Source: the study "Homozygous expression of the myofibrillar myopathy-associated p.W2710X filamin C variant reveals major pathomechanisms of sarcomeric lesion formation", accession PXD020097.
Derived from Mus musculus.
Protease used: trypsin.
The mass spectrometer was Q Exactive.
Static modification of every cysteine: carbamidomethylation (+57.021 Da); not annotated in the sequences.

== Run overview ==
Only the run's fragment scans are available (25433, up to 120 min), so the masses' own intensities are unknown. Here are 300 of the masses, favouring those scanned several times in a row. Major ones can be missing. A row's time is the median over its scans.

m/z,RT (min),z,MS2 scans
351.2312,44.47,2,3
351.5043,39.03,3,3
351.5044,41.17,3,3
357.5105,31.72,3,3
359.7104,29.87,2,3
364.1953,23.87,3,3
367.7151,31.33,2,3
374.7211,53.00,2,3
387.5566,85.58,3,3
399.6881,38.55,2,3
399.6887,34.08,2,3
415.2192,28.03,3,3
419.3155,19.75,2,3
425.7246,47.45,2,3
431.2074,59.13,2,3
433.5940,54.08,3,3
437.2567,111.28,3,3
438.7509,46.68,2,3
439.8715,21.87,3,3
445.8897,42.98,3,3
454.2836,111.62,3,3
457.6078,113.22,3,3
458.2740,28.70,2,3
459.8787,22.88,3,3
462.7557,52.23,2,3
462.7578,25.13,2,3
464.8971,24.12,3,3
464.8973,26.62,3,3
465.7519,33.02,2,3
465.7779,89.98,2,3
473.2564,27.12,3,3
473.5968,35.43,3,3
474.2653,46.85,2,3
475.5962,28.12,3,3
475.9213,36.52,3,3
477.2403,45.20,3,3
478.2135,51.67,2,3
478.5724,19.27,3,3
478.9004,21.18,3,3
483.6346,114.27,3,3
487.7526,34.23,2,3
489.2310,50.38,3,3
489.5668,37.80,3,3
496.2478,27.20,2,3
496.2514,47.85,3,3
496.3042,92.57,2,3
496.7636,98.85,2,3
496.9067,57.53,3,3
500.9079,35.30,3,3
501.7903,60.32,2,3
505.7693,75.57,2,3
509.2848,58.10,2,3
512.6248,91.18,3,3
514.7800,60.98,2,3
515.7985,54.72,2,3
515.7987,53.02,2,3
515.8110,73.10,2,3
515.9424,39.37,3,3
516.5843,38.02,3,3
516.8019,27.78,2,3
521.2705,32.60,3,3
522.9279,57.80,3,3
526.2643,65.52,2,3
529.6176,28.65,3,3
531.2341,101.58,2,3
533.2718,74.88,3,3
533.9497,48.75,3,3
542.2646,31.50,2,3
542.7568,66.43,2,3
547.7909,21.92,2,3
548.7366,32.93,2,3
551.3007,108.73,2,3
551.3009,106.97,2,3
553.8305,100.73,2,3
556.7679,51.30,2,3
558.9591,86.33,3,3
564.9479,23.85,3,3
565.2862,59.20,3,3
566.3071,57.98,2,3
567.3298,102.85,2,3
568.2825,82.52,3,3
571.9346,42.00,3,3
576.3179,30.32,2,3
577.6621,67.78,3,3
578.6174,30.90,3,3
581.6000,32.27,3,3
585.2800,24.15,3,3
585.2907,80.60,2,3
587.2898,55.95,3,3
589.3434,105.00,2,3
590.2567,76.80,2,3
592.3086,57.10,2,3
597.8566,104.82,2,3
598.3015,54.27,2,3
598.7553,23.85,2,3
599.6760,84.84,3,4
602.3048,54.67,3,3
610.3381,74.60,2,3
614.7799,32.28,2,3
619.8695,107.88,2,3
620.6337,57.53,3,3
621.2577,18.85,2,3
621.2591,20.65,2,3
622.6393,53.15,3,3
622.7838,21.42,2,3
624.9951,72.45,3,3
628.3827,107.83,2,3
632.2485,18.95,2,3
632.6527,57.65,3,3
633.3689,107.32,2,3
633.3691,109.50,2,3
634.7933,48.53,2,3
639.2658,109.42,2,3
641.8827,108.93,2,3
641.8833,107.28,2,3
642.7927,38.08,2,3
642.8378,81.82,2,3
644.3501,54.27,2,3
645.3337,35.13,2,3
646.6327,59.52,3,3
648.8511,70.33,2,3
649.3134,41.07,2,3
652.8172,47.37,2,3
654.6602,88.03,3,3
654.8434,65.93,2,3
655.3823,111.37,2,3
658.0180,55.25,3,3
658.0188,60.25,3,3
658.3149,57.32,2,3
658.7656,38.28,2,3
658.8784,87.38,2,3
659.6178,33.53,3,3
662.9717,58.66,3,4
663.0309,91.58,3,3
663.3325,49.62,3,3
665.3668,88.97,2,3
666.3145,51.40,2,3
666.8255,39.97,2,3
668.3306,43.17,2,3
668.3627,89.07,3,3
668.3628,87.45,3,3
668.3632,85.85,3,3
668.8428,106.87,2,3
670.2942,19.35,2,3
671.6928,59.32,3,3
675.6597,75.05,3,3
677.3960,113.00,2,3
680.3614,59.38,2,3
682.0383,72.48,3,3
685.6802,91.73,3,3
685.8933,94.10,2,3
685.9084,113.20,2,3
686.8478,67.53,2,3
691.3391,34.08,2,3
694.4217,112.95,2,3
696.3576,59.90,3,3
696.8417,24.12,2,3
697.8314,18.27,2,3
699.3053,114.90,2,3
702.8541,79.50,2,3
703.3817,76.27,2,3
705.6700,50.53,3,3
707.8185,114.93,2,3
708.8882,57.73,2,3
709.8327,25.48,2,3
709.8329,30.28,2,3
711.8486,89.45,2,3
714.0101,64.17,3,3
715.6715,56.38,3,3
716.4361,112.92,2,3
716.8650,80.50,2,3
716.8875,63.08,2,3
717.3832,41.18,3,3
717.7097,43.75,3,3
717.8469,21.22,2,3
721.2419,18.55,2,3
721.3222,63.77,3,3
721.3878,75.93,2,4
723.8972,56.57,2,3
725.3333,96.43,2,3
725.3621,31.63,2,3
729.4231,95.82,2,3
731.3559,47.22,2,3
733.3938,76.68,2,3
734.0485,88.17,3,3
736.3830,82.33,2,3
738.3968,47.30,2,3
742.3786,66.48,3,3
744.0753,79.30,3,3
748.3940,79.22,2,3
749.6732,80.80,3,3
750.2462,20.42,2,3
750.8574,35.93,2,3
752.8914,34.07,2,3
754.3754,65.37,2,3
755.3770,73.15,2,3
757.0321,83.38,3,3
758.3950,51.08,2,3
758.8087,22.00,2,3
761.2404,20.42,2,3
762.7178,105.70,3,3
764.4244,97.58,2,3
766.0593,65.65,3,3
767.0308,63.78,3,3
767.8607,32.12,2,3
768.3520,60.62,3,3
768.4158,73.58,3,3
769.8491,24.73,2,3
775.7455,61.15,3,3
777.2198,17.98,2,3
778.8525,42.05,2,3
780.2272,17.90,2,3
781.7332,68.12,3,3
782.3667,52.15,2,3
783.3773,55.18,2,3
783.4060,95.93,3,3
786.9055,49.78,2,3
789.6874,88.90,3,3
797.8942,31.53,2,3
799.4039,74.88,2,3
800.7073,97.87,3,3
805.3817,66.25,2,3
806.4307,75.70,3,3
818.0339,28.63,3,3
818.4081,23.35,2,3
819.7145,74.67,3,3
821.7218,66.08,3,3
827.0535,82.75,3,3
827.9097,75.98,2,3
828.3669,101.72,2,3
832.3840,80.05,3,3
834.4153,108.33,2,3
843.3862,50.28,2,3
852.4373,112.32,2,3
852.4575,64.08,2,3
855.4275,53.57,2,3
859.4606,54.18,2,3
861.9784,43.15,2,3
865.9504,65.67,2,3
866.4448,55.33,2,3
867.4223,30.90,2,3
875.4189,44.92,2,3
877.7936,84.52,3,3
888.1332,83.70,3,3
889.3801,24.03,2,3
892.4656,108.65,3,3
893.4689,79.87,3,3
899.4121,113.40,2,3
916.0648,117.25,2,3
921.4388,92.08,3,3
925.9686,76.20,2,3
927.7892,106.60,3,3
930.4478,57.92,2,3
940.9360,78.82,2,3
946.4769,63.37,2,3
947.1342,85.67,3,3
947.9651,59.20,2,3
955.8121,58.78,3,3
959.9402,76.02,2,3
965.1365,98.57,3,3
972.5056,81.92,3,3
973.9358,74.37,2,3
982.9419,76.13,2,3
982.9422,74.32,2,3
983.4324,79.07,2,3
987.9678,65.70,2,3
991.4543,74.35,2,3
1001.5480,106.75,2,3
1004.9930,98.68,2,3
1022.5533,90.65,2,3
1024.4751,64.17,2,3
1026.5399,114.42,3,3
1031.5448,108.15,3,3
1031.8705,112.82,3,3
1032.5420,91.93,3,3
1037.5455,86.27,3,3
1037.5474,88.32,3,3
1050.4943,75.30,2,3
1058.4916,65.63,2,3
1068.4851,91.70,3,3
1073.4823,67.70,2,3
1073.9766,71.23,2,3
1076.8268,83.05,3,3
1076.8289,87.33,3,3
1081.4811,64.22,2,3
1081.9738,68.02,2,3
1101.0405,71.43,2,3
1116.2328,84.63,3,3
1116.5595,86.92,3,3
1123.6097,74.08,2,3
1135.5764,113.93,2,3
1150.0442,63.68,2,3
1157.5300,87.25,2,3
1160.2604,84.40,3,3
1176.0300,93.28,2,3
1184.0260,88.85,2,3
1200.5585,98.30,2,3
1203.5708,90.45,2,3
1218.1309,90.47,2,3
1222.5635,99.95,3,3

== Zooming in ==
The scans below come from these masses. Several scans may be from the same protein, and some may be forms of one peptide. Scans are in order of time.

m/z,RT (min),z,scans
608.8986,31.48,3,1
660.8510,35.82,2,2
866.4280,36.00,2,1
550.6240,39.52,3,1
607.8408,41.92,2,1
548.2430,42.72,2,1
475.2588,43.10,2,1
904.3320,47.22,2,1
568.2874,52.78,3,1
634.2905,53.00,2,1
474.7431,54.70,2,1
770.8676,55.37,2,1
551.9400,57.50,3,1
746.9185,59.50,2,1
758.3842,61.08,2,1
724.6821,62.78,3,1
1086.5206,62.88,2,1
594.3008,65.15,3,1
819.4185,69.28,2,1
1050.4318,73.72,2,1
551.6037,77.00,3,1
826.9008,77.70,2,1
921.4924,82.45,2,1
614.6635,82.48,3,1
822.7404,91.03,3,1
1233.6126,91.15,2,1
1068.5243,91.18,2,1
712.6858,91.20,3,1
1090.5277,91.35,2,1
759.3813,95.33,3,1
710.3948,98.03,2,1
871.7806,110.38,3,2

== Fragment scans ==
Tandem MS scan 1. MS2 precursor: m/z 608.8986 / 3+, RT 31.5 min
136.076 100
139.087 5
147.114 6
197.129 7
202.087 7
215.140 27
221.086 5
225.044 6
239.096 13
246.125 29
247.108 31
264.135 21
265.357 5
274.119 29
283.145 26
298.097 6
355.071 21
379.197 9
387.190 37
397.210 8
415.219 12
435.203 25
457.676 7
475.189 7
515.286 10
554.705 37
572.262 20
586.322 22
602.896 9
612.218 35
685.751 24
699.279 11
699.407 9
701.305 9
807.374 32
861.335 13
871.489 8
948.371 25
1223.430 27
Interpreted peaks: {"147.114": "y1 +K", "435.203": "y3 +CQ", "572.262": "y4 +H", "701.305": "y5 +E", "861.335": "y6 +C", "948.371": "y7 +S", "554.705": "y8^2 +C", "1223.430": "y9 +D", "612.218": "y9^2", "685.751": "y10^2 +F", "274.119": "b2-18", "699.279": "b5-18", "264.135": "a2", "602.896": "prec-18^3", "298.097": "HC internal", "136.076": "Imm-Y"}
Interpretation: QYYFDCSCEHCQK - 99%
Protein: Histone-lysine N-methyltransferase Smyd1 (Smyd1, P97443)

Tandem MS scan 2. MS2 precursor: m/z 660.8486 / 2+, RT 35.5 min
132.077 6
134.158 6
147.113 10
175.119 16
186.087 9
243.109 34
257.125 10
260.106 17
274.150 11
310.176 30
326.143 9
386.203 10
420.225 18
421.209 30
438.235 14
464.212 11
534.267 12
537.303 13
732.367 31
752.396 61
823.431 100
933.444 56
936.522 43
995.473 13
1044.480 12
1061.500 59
Interpreted peaks: {"147.113": "y1 +K", "310.176": "y2 +Y", "438.235": "y3 +Q", "537.303": "y4 +V", "752.396": "y6 +SQ", "823.431": "y7 +A", "936.522": "y8 +L", "257.125": "b3 +AAN", "420.225": "y3-18", "421.209": "y3-17", "186.087": "AN internal", "243.109": "NQ internal", "386.203": "ASQV internal"}
Interpretation: AANQLASQVQYK - 99%
Protein: Nebulin-related-anchoring protein (Nrap, Q80XB4)

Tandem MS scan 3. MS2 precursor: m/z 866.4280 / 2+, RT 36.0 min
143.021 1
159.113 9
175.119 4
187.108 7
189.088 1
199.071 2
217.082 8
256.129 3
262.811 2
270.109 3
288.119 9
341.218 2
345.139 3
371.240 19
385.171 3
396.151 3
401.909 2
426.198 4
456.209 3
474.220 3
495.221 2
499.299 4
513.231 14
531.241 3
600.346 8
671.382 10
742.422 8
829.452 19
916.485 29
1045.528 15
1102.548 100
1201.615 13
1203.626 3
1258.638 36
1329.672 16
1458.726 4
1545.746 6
Interpreted peaks: {"175.119": "y1 +R", "371.240": "y3 +PV", "499.299": "y4 +Q", "600.346": "y5 +T", "671.382": "y6 +A", "742.422": "y7 +A", "829.452": "y8 +S", "916.485": "y9 +S", "1045.528": "y10 +E", "1102.548": "y11 +G", "1201.615": "y12 +V", "1258.638": "y13 +G", "1329.672": "y14 +A", "1458.726": "y15 +E", "1545.746": "y16 +S", "187.108": "b2 +SV", "474.220": "b5 +SEA", "531.241": "b6 +G", "256.129": "b3-18", "385.171": "b4-18", "456.209": "b5-18", "513.231": "b6-18", "159.113": "a2", "189.088": "SE-28 internal", "199.071": "SE-18 internal", "217.082": "SE internal", "270.109": "SEA-18 internal", "288.119": "SEA internal", "345.139": "SEAG internal"}
Interpretation: SVSEAGVGESSAATQPVR - 99%
Protein: Myomesin-3 (Myom3, A2ABU4)

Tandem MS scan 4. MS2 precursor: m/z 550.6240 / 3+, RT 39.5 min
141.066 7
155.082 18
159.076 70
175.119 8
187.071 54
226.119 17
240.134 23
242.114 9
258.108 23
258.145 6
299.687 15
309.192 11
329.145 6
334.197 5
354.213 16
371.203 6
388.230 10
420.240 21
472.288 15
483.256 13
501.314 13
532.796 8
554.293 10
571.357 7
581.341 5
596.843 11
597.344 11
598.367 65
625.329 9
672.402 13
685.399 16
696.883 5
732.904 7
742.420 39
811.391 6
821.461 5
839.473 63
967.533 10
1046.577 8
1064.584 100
Interpreted peaks: {"175.119": "y1 +R", "388.230": "y3 +NV", "501.314": "y4 +L", "598.367": "y5 +P", "299.687": "y5^2", "685.399": "y6 +S", "742.420": "y7 +G", "839.473": "y8 +P", "420.240": "y8^2", "967.533": "y10 +GA", "1064.584": "y11 +P", "532.796": "y11^2", "596.843": "y12^2 +K", "696.883": "y14^2 +AE", "187.071": "b2 +DA", "258.108": "b3 +A", "329.145": "b4 +A", "811.391": "b9", "371.203": "y3-17", "581.341": "y5-17", "334.197": "y6-18^2", "821.461": "y8-18", "1046.577": "y11-18", "159.076": "a2", "155.082": "PG internal", "226.119": "PGA internal", "240.134": "EK-18 internal", "242.114": "PGS internal", "258.145": "EK internal", "354.213": "KPGA internal", "597.344": "y12^2 iso1"}
Interpretation: DAAAEKPGAPGSPLNVR - 99%
Protein: Myomesin-3 (Myom3, A2ABU4)

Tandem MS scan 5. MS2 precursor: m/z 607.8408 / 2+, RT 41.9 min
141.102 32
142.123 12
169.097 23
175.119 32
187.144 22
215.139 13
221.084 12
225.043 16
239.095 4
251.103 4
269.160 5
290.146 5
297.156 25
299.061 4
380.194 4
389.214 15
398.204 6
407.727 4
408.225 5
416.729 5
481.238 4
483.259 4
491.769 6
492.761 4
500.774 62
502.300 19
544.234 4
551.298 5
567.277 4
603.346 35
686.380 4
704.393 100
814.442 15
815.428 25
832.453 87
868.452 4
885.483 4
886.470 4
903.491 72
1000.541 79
Interpreted peaks: {"175.119": "y1 +R", "290.146": "y2 +D", "389.214": "y3 +V", "502.300": "y4 +L", "603.346": "y5 +T", "704.393": "y6 +T", "832.453": "y7 +Q", "416.729": "y7^2", "903.491": "y8 +A", "1000.541": "y9 +P", "500.774": "y9^2", "551.298": "y10^2 +T", "215.139": "b2 +LT", "686.380": "y6-18", "814.442": "y7-18", "815.428": "y7-17", "407.727": "y7-18^2", "885.483": "y8-18", "886.470": "y8-17", "491.769": "y9-18^2", "187.144": "a2", "141.102": "PA-28 internal", "169.097": "PA internal", "297.156": "PAQ internal", "398.204": "TPAQ internal"}
Interpretation: LTPAQTTLVDR - 99%
Protein: Ryanodine receptor 1 (Ryr1, E9PZQ0)

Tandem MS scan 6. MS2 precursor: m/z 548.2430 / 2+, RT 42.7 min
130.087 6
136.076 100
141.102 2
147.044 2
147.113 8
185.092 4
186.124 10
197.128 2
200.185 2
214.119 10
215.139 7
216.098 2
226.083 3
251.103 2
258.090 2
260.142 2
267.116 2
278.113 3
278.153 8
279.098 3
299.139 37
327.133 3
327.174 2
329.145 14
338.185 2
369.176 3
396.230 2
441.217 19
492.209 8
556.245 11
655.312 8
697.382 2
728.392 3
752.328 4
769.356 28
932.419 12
Interpreted peaks: {"147.113": "y1 +K", "278.153": "y2 +M", "441.217": "y3 +Y", "556.245": "y4 +D", "655.312": "y5 +V", "769.356": "y6 +N", "932.419": "y7 +Y", "327.133": "b2 +YY", "130.087": "y1-17", "260.142": "y2-18", "752.328": "y6-17", "299.139": "a2", "186.124": "NV-28 internal", "214.119": "NV internal", "251.103": "DY-28 internal", "278.113": "YN internal", "279.098": "DY internal", "329.145": "NVD internal", "492.209": "YNVD internal", "136.076": "Imm-Y"}
Interpretation: YYNVDYMK - 99%
Protein: Myomesin-3 (Myom3, A2ABU4)

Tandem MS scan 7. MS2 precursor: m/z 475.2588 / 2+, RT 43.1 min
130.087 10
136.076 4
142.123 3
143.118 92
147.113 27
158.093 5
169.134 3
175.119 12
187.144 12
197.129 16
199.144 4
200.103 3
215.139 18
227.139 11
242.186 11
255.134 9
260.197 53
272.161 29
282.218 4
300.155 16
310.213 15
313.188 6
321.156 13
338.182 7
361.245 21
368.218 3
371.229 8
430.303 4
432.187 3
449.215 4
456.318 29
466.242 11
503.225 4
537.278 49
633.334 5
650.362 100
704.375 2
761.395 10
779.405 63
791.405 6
Interpreted peaks: -
Interpretation: unassigned

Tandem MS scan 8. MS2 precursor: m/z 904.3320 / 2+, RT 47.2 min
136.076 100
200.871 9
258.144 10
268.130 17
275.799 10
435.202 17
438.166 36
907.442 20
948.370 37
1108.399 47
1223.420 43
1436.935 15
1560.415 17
Compared with scan 1, the neutral mass is about 17.02 Da lighter. Shared peaks include scan 1's y3, y7 and y9.
Interpreted peaks: {"435.202": "y3 +CQK", "948.370": "y7", "1108.399": "y8 +C", "1223.420": "y9 +D", "438.166": "b3 +(-17.03)-QYY", "258.144": "y2-17", "136.076": "Imm-Y"}
Interpretation: (-17.03)-QYYFDCSCEHCQK - 90%
Protein: Histone-lysine N-methyltransferase Smyd1 (Smyd1, P97443)

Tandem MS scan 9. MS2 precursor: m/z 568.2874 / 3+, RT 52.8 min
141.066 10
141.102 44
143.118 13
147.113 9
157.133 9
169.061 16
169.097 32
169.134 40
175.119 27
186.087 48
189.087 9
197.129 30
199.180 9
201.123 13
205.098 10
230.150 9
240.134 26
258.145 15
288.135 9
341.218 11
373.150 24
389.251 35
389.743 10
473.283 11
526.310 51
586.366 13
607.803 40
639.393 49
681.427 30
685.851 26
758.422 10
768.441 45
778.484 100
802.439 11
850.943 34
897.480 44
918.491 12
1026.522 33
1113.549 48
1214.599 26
Interpreted peaks: {"175.119": "y1 +R", "389.251": "y3 +LT", "526.310": "y4 +H", "639.393": "y5 +L", "768.441": "y6 +E", "897.480": "y7 +E", "1026.522": "y8 +E", "1113.549": "y9 +S", "1214.599": "y10 +T", "607.803": "y10^2", "685.851": "y12^2 +GV", "186.087": "b2 +AN", "169.061": "b2-17", "373.150": "b4-17", "189.087": "TS internal", "201.123": "VT internal", "205.098": "FG internal", "240.134": "GVT-18 internal", "258.145": "GVT internal"}
Interpretation: ANFGVTSEEELHLTR - 99%
Protein: Ryanodine receptor 1 (Ryr1, E9PZQ0)

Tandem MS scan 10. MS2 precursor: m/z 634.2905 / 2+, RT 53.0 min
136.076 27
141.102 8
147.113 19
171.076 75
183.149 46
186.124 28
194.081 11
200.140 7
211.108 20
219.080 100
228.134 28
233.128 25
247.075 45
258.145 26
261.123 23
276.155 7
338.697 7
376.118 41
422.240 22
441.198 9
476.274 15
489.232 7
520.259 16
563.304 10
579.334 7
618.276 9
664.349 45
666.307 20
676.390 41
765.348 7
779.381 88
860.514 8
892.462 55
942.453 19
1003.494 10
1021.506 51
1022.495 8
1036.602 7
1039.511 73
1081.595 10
Interpreted peaks: {"147.113": "y1 +K", "276.155": "y2 +E", "476.274": "y4 +SI", "563.304": "y5 +S", "664.349": "y6 +T", "779.381": "y7 +D", "892.462": "y8 +L", "1021.506": "y9 +E", "247.075": "b2 +DM", "376.118": "b3 +E", "258.145": "y2-18", "1003.494": "y9-18", "219.080": "a2"}
Interpretation: DMELDTSSIEK - 99%
Protein: Ryanodine receptor 1 (Ryr1, E9PZQ0)
Likely also present: VQPYLDEFQK (2+, m/z 633.82): b2 228.134, y3 422.240, y5 666.307, y7 942.453, y8 1039.511

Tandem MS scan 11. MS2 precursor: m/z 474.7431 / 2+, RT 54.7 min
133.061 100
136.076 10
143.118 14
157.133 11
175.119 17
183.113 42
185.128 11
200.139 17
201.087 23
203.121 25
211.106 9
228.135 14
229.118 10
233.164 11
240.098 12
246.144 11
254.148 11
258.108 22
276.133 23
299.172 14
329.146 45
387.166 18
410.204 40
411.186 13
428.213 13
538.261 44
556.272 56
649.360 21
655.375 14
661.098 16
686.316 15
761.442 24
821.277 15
Interpreted peaks: {"133.061": "y1 +N", "246.144": "y2 +L", "228.135": "b2 +QV", "299.172": "b3 +A", "428.213": "b4 +E", "556.272": "b5 +Q", "229.118": "y2-17", "211.106": "b2-17", "410.204": "b4-18", "411.186": "b4-17", "538.261": "b5-18", "686.316": "b6-17", "200.139": "a2", "201.087": "AE internal", "240.098": "EQ-18 internal", "258.108": "EQ internal", "276.133": "QF internal", "329.146": "AEQ internal"}
Interpretation: QVAEQFLN - 99%
Protein: Cytochrome b-c1 complex subunit 2, mitochondrial (Uqcrc2, Q9DB77)

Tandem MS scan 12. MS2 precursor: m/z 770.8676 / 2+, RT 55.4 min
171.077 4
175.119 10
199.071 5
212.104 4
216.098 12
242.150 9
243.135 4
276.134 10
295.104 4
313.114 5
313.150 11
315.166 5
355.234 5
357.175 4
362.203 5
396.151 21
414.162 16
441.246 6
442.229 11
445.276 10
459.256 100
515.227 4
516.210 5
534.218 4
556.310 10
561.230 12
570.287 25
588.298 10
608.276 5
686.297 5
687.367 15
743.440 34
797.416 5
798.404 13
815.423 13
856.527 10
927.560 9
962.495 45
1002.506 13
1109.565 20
Interpreted peaks: {"362.203": "y3 +NTK", "459.256": "y4 +P", "588.298": "y5 +E", "687.367": "y6 +V", "815.423": "y7 +Q", "962.495": "y8 +F", "1109.565": "y9 +F", "441.246": "y4-18", "442.229": "y4-17", "570.287": "y5-18", "797.416": "y7-18", "798.404": "y7-17", "199.071": "b2-18", "313.114": "b3-18", "414.162": "b4-18", "561.230": "b5-18", "212.104": "PN internal", "216.098": "NT internal", "276.134": "FQ internal", "313.150": "PNT internal", "357.175": "QVE internal"}
Interpretation: ESNTFFQVEPNTK - 99%
Protein: Ryanodine receptor 1 (Ryr1, E9PZQ0)

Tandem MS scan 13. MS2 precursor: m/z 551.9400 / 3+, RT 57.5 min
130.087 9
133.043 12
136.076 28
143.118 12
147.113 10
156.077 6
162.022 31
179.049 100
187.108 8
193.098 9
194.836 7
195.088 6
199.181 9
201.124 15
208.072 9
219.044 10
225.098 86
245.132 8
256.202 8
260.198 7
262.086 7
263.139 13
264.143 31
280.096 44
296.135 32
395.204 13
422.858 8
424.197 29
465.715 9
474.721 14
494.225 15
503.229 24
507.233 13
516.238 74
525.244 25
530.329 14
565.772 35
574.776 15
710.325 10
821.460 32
Interpreted peaks: {"179.049": "y1 +C", "280.096": "y2 +T", "225.098": "b2 +SH", "296.135": "b3 +A", "395.204": "b4 +V", "710.325": "b6 +WE", "424.197": "b7^2 +H", "474.721": "b8^2 +T", "525.244": "b9^2 +T", "574.776": "b10^2 +V", "262.086": "y2-18", "465.715": "b8-18^2", "516.238": "b9-18^2", "565.772": "b10-18^2", "201.124": "TV internal", "133.043": "Imm-C(cam)"}
Interpretation: SHAVWEHTTVLLTC - 99%
Protein: Myomesin-3 (Myom3, A2ABU4)

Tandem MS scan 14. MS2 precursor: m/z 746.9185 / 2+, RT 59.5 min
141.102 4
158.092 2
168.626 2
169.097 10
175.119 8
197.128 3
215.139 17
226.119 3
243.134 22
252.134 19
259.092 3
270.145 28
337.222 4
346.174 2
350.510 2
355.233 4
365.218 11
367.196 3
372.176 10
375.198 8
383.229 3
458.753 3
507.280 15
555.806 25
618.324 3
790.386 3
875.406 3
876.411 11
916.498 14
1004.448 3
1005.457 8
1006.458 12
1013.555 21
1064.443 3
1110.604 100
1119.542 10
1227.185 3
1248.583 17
Interpreted peaks: {"175.119": "y1 +R", "916.498": "y8", "458.753": "y8^2", "1013.555": "y9 +P", "507.280": "y9^2", "1110.604": "y10 +P", "555.806": "y10^2", "169.097": "b2 +PA", "270.145": "b3 +T", "383.229": "b4 +L", "158.092": "y1-17", "252.134": "b3-18", "365.218": "b4-18", "141.102": "a2", "355.233": "a4", "197.128": "TL-18 internal", "215.139": "TL internal"}
Interpretation: PATLPPPAQVQAFR - 90%
Protein: Myomesin-3 (Myom3, A2ABU4)

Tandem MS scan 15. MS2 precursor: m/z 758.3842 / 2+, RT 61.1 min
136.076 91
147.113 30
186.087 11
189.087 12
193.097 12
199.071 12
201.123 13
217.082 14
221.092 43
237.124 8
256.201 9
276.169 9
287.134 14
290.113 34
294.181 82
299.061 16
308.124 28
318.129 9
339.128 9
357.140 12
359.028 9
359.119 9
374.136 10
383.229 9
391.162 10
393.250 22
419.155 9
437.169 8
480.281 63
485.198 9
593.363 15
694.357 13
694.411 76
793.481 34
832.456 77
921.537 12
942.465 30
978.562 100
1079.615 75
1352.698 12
Interpreted peaks: {"147.113": "y1 +K", "294.181": "y2 +F", "393.250": "y3 +V", "480.281": "y4 +S", "593.363": "y5 +I", "694.411": "y6 +T", "793.481": "y7 +V", "921.537": "y8 +Q", "978.562": "y9 +G", "1079.615": "y10 +T", "1352.698": "y13 +GSE", "221.092": "b2 +YG", "308.124": "b3 +S", "437.169": "b4 +E", "276.169": "y2-18", "290.113": "b3-18", "419.155": "b4-18", "193.097": "a2", "186.087": "GQ internal", "189.087": "SE-28 internal", "199.071": "SE-18 internal", "201.123": "VT internal", "217.082": "SE internal", "287.134": "TGQ internal", "318.129": "SET internal", "136.076": "Imm-Y"}
Interpretation: YGSETGQVTISVFK - 90%
Protein: Myomesin-3 (Myom3, A2ABU4)

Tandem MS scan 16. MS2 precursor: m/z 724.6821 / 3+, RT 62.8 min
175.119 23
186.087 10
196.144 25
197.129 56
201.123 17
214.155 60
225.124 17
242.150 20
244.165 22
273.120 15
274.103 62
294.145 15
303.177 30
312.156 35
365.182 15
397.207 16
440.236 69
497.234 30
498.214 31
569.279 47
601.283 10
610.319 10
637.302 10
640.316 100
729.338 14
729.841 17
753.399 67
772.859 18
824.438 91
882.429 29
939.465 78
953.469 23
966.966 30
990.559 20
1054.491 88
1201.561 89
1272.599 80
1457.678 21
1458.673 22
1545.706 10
Interpreted peaks: {"175.119": "y1 +R", "303.177": "y2 +Q", "440.236": "y3 +H", "569.279": "y4 +E", "640.316": "y5 +A", "753.399": "y6 +L", "824.438": "y7 +A", "939.465": "y8 +D", "1054.491": "y9 +D", "1201.561": "y10 +F", "601.283": "y10^2", "1272.599": "y11 +A", "1457.678": "y13 +GQ", "729.338": "y13^2", "772.859": "y14^2 +S", "242.150": "b2 +QL", "225.124": "b2-17", "312.156": "b3-17", "497.234": "b5-18", "498.214": "b5-17", "610.319": "b6-18", "882.429": "b9-18", "953.469": "b10-18", "214.155": "a2", "186.087": "GQ internal", "201.123": "LS internal", "273.120": "SGQ internal", "274.103": "SAD internal", "729.841": "y13^2 iso1", "1458.673": "y13 iso1"}
Interpretation: QLSADLSGQAFDDALAEHQR - 99%
Protein: Myomesin-3 (Myom3, A2ABU4)

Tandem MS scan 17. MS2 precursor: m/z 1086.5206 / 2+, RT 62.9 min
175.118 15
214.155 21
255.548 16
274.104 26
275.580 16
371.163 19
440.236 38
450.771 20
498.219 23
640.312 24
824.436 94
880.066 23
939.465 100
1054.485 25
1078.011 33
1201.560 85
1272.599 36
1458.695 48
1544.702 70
The same neutral mass as scan 16, in a different charge state and at about the same time. The peaks in common include scan 16's y1, y3, y5, y7, y8, y9, y10 and y11.
Interpreted peaks: {"175.118": "y1 +R", "440.236": "y3 +HQ", "640.312": "y5 +AE", "824.436": "y7 +AL", "939.465": "y8 +D", "1054.485": "y9 +D", "1201.560": "y10 +F", "1272.599": "y11 +A", "1544.702": "y14 +SGQ", "498.219": "b5-17", "214.155": "a2", "1078.011": "prec-17^2", "274.104": "SAD internal"}
Interpretation: QLSADLSGQAFDDALAEHQR - 90%
Protein: Myomesin-3 (Myom3, A2ABU4)

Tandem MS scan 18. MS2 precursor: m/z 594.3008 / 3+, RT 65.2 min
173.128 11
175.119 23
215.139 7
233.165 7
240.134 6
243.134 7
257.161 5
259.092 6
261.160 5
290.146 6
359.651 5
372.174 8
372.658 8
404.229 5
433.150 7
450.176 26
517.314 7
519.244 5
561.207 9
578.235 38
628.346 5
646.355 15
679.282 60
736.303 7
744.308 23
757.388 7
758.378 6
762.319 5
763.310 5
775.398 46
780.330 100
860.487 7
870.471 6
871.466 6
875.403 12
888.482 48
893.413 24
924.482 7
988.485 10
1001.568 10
Interpreted peaks: {"175.119": "y1 +R", "290.146": "y2 +D", "450.176": "y3 +C", "578.235": "y4 +Q", "679.282": "y5 +T", "780.330": "y6 +T", "893.413": "y7 +L", "257.161": "b2 +KQ", "404.229": "b3 +F", "517.314": "b4 +L", "646.355": "b5 +E", "775.398": "b6 +E", "888.482": "b7 +L", "1001.568": "b8 +L", "433.150": "y3-17", "561.207": "y4-17", "762.319": "y6-18", "763.310": "y6-17", "875.403": "y7-18", "988.485": "y8-18", "240.134": "b2-17", "628.346": "b5-18", "757.388": "b6-18", "758.378": "b6-17", "870.471": "b7-18", "860.487": "a7", "215.139": "LT internal", "233.165": "FL-28 internal", "243.134": "LE internal", "259.092": "EE internal", "261.160": "FL internal", "372.174": "LEE internal", "519.244": "FLEE internal"}
Interpretation: KQFLEELLTTQCDR - 99%
Protein: Myosin regulatory light chain 11 (Myl11, P97457)

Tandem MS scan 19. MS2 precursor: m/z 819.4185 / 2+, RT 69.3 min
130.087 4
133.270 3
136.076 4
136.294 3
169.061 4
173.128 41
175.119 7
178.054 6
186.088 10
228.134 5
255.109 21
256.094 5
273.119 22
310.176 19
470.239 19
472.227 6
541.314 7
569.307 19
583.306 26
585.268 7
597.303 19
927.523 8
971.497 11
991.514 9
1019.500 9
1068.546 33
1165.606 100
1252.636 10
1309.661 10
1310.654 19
Interpreted peaks: {"310.176": "y2 +YK", "597.303": "y4 +TW", "971.497": "y7 +FQV", "1068.546": "y8 +P", "1165.606": "y9 +P", "583.306": "y9^2", "1252.636": "y10 +S", "1309.661": "y11 +G", "130.087": "y1-17", "1310.654": "b12-18", "173.128": "a2", "186.088": "QG internal", "228.134": "VQ internal", "255.109": "QGS-18 internal", "273.119": "QGS internal", "470.239": "PPFQ internal", "569.307": "PPFQV internal", "136.076": "Imm-Y"}
Interpretation: TVQGSPPFQVTWYK - 99%
Protein: Myomesin-3 (Myom3, A2ABU4)

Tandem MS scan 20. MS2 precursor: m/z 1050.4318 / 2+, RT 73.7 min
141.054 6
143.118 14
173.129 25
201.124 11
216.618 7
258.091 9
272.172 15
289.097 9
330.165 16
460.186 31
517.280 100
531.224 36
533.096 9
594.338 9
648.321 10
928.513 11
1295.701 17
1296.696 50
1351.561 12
Interpreted peaks: {"517.280": "y4", "648.321": "y5 +M", "1351.561": "y11", "201.124": "b2 +SI", "330.165": "b3 +E", "173.129": "a2", "258.091": "PC internal", "289.097": "CQ internal"}
Interpretation: SIEMCQGDSEEWMPCLK - 90%
Protein: Myomesin-3 (Myom3, A2ABU4)

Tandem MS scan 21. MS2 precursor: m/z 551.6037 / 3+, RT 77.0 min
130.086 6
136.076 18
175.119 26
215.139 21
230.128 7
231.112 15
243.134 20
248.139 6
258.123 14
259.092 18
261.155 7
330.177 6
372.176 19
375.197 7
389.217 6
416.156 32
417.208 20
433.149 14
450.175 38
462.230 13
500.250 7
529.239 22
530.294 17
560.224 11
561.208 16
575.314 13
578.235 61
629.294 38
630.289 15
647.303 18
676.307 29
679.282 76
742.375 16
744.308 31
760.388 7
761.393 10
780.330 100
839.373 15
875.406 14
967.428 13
Relative to scan 18, the neutral mass is about 128.09 Da lighter. Shared peaks include that scan's y1, y3, y4, y5 and y6. Moved by the same mass: that scan's b4 to 389.217 (b3 here), b6 to 647.303 (b5 here), b7 to 760.388 (b6 here).
Interpreted peaks: {"175.119": "y1 +R", "450.175": "y3 +CD", "578.235": "y4 +Q", "679.282": "y5 +T", "780.330": "y6 +T", "389.217": "b3 +QFL", "647.303": "b5 +EE", "760.388": "b6 +L", "433.149": "y3-17", "560.224": "y4-18", "561.208": "y4-17", "875.406": "y7-18", "258.123": "b2-18", "500.250": "b4-18", "629.294": "b5-18", "742.375": "b6-18", "248.139": "a2", "215.139": "LT internal", "243.134": "LE internal", "259.092": "EE internal", "372.176": "LEE internal"}
Interpretation: QFLEELLTTQCDR - 99%
Protein: Myosin regulatory light chain 11 (Myl11, P97457)

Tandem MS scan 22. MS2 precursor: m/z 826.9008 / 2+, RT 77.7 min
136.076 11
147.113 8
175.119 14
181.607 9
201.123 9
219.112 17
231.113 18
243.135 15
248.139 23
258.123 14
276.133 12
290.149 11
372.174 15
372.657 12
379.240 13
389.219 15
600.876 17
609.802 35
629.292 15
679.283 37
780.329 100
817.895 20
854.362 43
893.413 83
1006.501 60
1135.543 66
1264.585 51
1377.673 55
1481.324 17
The same neutral mass as scan 21, in a different charge state. The peaks in common include that scan's b3, y1, y5 and y6.
Interpreted peaks: {"175.119": "y1 +R", "290.149": "y2 +D", "679.283": "y5 +TQC", "780.329": "y6 +T", "893.413": "y7 +L", "1006.501": "y8 +L", "1135.543": "y9 +E", "1264.585": "y10 +E", "1377.673": "y11 +L", "276.133": "b2 +QF", "389.219": "b3 +L", "258.123": "b2-18", "629.292": "b5-18", "248.139": "a2", "817.895": "prec-18^2", "243.135": "LE internal", "372.174": "LEE internal"}
Interpretation: QFLEELLTTQCDR - 99%
Protein: Myosin regulatory light chain 11 (Myl11, P97457)

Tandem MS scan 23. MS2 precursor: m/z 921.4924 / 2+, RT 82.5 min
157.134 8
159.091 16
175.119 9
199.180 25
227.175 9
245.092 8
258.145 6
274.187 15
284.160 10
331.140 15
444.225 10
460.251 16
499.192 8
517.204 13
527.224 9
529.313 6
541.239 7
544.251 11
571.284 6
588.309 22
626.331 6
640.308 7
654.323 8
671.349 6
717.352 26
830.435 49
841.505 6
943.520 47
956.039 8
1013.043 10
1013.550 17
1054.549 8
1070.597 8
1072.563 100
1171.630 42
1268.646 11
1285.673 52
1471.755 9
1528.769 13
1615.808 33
Interpreted peaks: {"175.119": "y1 +R", "274.187": "y2 +V", "460.251": "y4 +GE", "588.309": "y5 +Q", "717.352": "y6 +E", "830.435": "y7 +L", "943.520": "y8 +I", "1072.563": "y9 +E", "1171.630": "y10 +V", "1285.673": "y11 +N", "1471.755": "y12 +W", "1528.769": "y13 +G", "1615.808": "y14 +S", "227.175": "b2 +LI", "671.349": "b6", "571.284": "y5-17", "1054.549": "y9-18", "1268.646": "y11-17", "654.323": "b6-17", "199.180": "a2", "258.145": "ISG internal", "331.140": "SGW internal", "444.225": "ISGW internal", "159.091": "Imm-W"}
Interpretation: LISGWNVEILEQGEVR - 99%
Protein: Myomesin-3 (Myom3, A2ABU4)

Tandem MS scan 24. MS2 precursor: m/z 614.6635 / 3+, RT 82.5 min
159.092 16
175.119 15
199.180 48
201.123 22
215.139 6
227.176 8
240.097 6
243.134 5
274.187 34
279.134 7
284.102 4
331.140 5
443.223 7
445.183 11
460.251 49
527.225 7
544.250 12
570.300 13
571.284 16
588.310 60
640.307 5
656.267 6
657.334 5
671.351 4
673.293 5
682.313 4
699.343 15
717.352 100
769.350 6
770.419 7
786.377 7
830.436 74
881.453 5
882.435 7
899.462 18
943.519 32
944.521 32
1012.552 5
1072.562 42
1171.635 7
Same neutral mass as scan 23, at another charge and at about the same time. Recurring here: scan 23's y2, y4, y5, y6, y7, y8, y9 and y10.
Interpreted peaks: {"175.119": "y1 +R", "274.187": "y2 +V", "460.251": "y4 +GE", "588.310": "y5 +Q", "717.352": "y6 +E", "830.436": "y7 +L", "943.519": "y8 +I", "1072.562": "y9 +E", "1171.635": "y10 +V", "227.176": "b2 +LI", "671.351": "b6", "770.419": "b7 +V", "899.462": "b8 +E", "1012.552": "b9 +I", "443.223": "y4-17", "570.300": "y5-18", "571.284": "y5-17", "699.343": "y6-18", "881.453": "b8-18", "882.435": "b8-17", "199.180": "a2", "201.123": "IS internal", "215.139": "EI-28 internal", "243.134": "EI internal", "331.140": "SGW internal", "445.183": "SGWN internal", "159.092": "Imm-W", "944.521": "y8 iso1"}
Interpretation: LISGWNVEILEQGEVR - 99%
Protein: Myomesin-3 (Myom3, A2ABU4)

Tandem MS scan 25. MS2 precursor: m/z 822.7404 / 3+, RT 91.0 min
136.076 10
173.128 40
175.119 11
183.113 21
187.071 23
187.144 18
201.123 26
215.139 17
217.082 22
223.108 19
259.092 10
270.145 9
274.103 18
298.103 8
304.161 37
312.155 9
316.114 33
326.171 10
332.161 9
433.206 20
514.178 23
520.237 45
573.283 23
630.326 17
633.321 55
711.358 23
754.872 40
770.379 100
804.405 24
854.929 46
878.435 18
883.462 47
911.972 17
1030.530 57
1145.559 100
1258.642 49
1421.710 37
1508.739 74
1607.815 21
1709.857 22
Interpreted peaks: {"175.119": "y1 +R", "304.161": "y2 +E", "433.206": "y3 +E", "520.237": "y4 +S", "633.321": "y5 +L", "770.379": "y6 +H", "883.462": "y7 +L", "1030.530": "y8 +F", "1145.559": "y9 +D", "573.283": "y9^2", "1258.642": "y10 +I", "1421.710": "y11 +Y", "711.358": "y11^2", "1508.739": "y12 +S", "754.872": "y12^2", "1607.815": "y13 +V", "804.405": "y13^2", "854.929": "y14^2 +T", "201.123": "b2 +IS", "183.113": "b2-18", "312.155": "b3-18", "173.128": "a2", "187.071": "EG internal", "187.144": "LT-28 internal", "215.139": "LT internal", "217.082": "SE internal", "259.092": "EE internal", "274.103": "SEG internal", "298.103": "EGE-18 internal", "316.114": "EGE internal", "136.076": "Imm-Y"}
Interpretation: ISEGEELTVSYIDFLHLSEER - 99%
Protein: Histone-lysine N-methyltransferase Smyd1 (Smyd1, P97443)

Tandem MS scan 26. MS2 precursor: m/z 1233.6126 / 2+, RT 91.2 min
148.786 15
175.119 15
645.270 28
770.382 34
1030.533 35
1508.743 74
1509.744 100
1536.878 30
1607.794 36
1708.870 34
Same neutral mass as scan 25, in a different charge state and at about the same time. Shared peaks include scan 25's y1, y6, y8, y12 and y13.
Interpreted peaks: {"175.119": "y1 +R", "770.382": "y6", "1030.533": "y8 +FL", "1508.743": "y12", "1607.794": "y13 +V", "1708.870": "y14 +T", "645.270": "b6", "1509.744": "y12 iso1"}
Interpretation: ISEGEELTVSYIDFLHLSEER - 90%
Protein: Histone-lysine N-methyltransferase Smyd1 (Smyd1, P97443)

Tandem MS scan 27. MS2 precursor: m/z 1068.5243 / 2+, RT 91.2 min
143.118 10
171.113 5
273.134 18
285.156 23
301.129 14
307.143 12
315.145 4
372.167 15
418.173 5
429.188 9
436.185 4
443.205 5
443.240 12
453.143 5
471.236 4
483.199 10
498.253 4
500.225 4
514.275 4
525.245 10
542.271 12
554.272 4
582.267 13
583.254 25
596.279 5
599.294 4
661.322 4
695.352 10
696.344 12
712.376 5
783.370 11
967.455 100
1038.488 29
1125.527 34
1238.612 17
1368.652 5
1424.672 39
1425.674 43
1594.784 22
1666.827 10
Interpreted peaks: {"307.143": "y2 +CK", "436.185": "y3 +E", "583.254": "y4 +F", "696.344": "y5 +L", "783.370": "y6 +S", "967.455": "y8 +PS", "1038.488": "y9 +A", "1125.527": "y10 +S", "1238.612": "y11 +L", "1424.672": "y13 +GE", "1594.784": "y15 +GI", "171.113": "b2 +AV", "285.156": "b3 +N", "471.236": "b4 +W", "542.271": "b5 +A", "599.294": "b6 +G", "712.376": "b7 +I", "418.173": "y3-18", "525.245": "b5-17", "582.267": "b6-17", "695.352": "b7-17", "143.118": "a2", "443.240": "a4", "514.275": "a5", "273.134": "NW-28 internal", "301.129": "NW internal", "315.145": "WAG internal", "372.167": "NWA internal", "429.188": "NWAG internal", "661.322": "PSSLFE internal", "1425.674": "y13 iso1"}
Interpretation: AVNWAGIGELSAPSSLFECK - 99%
Protein: Myomesin-3 (Myom3, A2ABU4)

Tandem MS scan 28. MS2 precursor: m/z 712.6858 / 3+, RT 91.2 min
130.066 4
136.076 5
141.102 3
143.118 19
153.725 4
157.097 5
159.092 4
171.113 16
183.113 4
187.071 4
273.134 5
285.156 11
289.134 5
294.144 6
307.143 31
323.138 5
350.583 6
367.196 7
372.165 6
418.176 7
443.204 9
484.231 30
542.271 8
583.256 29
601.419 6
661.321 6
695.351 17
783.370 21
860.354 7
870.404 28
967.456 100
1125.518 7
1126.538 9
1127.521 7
The same neutral mass as scan 27, at another charge and at about the same time. Recurring here: that scan's b2, b3, b5, y2, y4, y6, y8 and y10.
Interpreted peaks: {"307.143": "y2 +CK", "583.256": "y4 +FE", "783.370": "y6 +SL", "870.404": "y7 +S", "967.456": "y8 +P", "484.231": "y8^2", "1125.518": "y10 +SA", "171.113": "b2 +AV", "285.156": "b3 +N", "542.271": "b5 +WA", "289.134": "y2-18", "418.176": "y3-18", "695.351": "b7-17", "143.118": "a2", "187.071": "GE internal", "372.165": "NWA internal", "661.321": "PSSLFE internal", "159.092": "Imm-W"}
Interpretation: AVNWAGIGELSAPSSLFECK - 90%
Protein: Myomesin-3 (Myom3, A2ABU4)

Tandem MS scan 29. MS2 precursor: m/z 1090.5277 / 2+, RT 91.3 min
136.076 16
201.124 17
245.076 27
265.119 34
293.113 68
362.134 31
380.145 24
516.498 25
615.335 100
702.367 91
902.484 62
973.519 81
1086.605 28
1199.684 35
Interpreted peaks: {"615.335": "y5", "702.367": "y6 +S", "902.484": "y8 +SL", "973.519": "y9 +A", "1086.605": "y10 +L", "1199.684": "y11 +L", "293.113": "b2 +YE", "380.145": "b3 +S", "362.134": "b3-18", "265.119": "a2", "201.124": "SI internal", "245.076": "DE internal", "136.076": "Imm-Y"}
Interpretation: YESIDEDELLASLSPEELK - 90%
Protein: Leiomodin-2 (Lmod2, Q3UHZ5)

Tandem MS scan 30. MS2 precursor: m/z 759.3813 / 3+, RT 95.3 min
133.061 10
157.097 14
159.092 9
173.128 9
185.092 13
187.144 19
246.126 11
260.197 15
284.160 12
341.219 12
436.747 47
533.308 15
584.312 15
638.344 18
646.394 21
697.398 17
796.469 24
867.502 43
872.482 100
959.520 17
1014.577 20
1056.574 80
Interpreted peaks: {"260.197": "y2 +LK", "533.308": "y4 +SW", "646.394": "y5 +I", "872.482": "y7 +PE", "436.747": "y7^2", "959.520": "y8 +S", "1056.574": "y9 +P", "187.144": "a2", "157.097": "PS-28 internal", "185.092": "PS internal", "159.092": "Imm-W"}
Interpretation: TLCLTCVISGDPSPEISWLK - 90%
Protein: Myomesin-3 (Myom3, A2ABU4)

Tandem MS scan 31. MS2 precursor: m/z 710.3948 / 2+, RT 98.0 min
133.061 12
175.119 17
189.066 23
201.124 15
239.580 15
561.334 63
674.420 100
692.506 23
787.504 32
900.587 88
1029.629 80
Interpreted peaks: {"674.420": "y7", "787.504": "y8 +L", "900.587": "y9 +L", "1029.629": "y10 +E", "201.124": "SL internal"}
Interpretation: KM(+15.99)DELLKAASLGK - 90%
Protein: Coiled-coil domain containing 191 (Ccdc191, J3QQ27)

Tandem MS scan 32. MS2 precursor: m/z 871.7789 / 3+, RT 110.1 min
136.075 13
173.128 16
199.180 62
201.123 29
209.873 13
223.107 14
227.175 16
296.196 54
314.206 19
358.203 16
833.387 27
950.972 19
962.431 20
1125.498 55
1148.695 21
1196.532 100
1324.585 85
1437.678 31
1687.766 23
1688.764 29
Interpreted peaks: {"833.387": "y7", "962.431": "y8 +E", "1125.498": "y9 +Y", "1196.532": "y10 +A", "1324.585": "y11 +Q", "1437.678": "y12 +L", "1687.766": "y14 +SY", "227.175": "b2 +LL", "314.206": "b3 +S", "296.196": "b3-18", "199.180": "a2", "173.128": "LS-28 internal", "201.123": "LS internal", "136.075": "Imm-Y", "1688.764": "y14 iso1"}
Interpretation: LLSIASEVLSYLQAYEEASHYAR - 90%
Protein: Histone-lysine N-methyltransferase Smyd1 (Smyd1, P97443)

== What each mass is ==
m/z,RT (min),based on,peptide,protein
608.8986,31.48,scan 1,QYYFDCSCEHCQK,Smyd1
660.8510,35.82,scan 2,AANQLASQVQYK,Nrap
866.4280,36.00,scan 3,SVSEAGVGESSAATQPVR,Myom3
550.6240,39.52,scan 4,DAAAEKPGAPGSPLNVR,Myom3
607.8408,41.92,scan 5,LTPAQTTLVDR,Ryr1
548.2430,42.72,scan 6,YYNVDYMK,Myom3
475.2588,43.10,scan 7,not assigned,-
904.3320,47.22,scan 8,(-17.03)-QYYFDCSCEHCQK,Smyd1
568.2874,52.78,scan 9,ANFGVTSEEELHLTR,Ryr1
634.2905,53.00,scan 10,DMELDTSSIEK,Ryr1
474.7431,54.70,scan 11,QVAEQFLN,Uqcrc2
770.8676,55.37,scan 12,ESNTFFQVEPNTK,Ryr1
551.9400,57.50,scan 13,SHAVWEHTTVLLTC,Myom3
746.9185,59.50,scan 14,PATLPPPAQVQAFR,Myom3
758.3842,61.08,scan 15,YGSETGQVTISVFK,Myom3
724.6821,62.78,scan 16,QLSADLSGQAFDDALAEHQR,Myom3
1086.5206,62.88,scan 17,QLSADLSGQAFDDALAEHQR,Myom3
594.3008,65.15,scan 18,KQFLEELLTTQCDR,Myl11
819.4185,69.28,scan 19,TVQGSPPFQVTWYK,Myom3
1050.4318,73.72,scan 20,SIEMCQGDSEEWMPCLK,Myom3
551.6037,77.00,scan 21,QFLEELLTTQCDR,Myl11
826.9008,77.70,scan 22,QFLEELLTTQCDR,Myl11
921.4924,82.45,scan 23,LISGWNVEILEQGEVR,Myom3
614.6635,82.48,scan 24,LISGWNVEILEQGEVR,Myom3
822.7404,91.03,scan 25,ISEGEELTVSYIDFLHLSEER,Smyd1
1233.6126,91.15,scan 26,ISEGEELTVSYIDFLHLSEER,Smyd1
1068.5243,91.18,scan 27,AVNWAGIGELSAPSSLFECK,Myom3
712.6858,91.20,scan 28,AVNWAGIGELSAPSSLFECK,Myom3
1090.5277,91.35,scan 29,YESIDEDELLASLSPEELK,Lmod2
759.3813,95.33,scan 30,TLCLTCVISGDPSPEISWLK,Myom3
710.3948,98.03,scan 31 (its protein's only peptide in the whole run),KM(+15.99)DELLKAASLGK,Ccdc191 (rests on one peptide)
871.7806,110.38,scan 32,LLSIASEVLSYLQAYEEASHYAR,Smyd1

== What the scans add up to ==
- Scans 1, 8, 25, 26 and 32: 3 peptides of Histone-lysine N-methyltransferase Smyd1 (Smyd1, P97443). These scans cover residues 242-262, 269-281 and 353-375 of its 490 residues.
- Scans 3, 4, 6, 13, 14, 15, 16, 17, 19, 20, 23, 24, 27, 28 and 30: 12 peptides of Myomesin-3 (Myom3, A2ABU4). These scans cover residues 162-189, 365-381, 409-425, 600-613, 677-694, 778-797, 1010-1025, 1246-1253, 1305-1324, 1353-1372 and 1415-1428 of its 1439 residues.
- Scans 5, 9, 10 and 12: 4 peptides of Ryanodine receptor 1 (Ryr1, E9PZQ0). These scans cover residues 978-988, 1536-1548, 2663-2677 and 2944-2954 of its 5035 residues.
- Scans 18, 21 and 22: 2 peptides of Myosin regulatory light chain 11 (Myl11, P97457). These scans cover residues 117-130 of its 169 residues.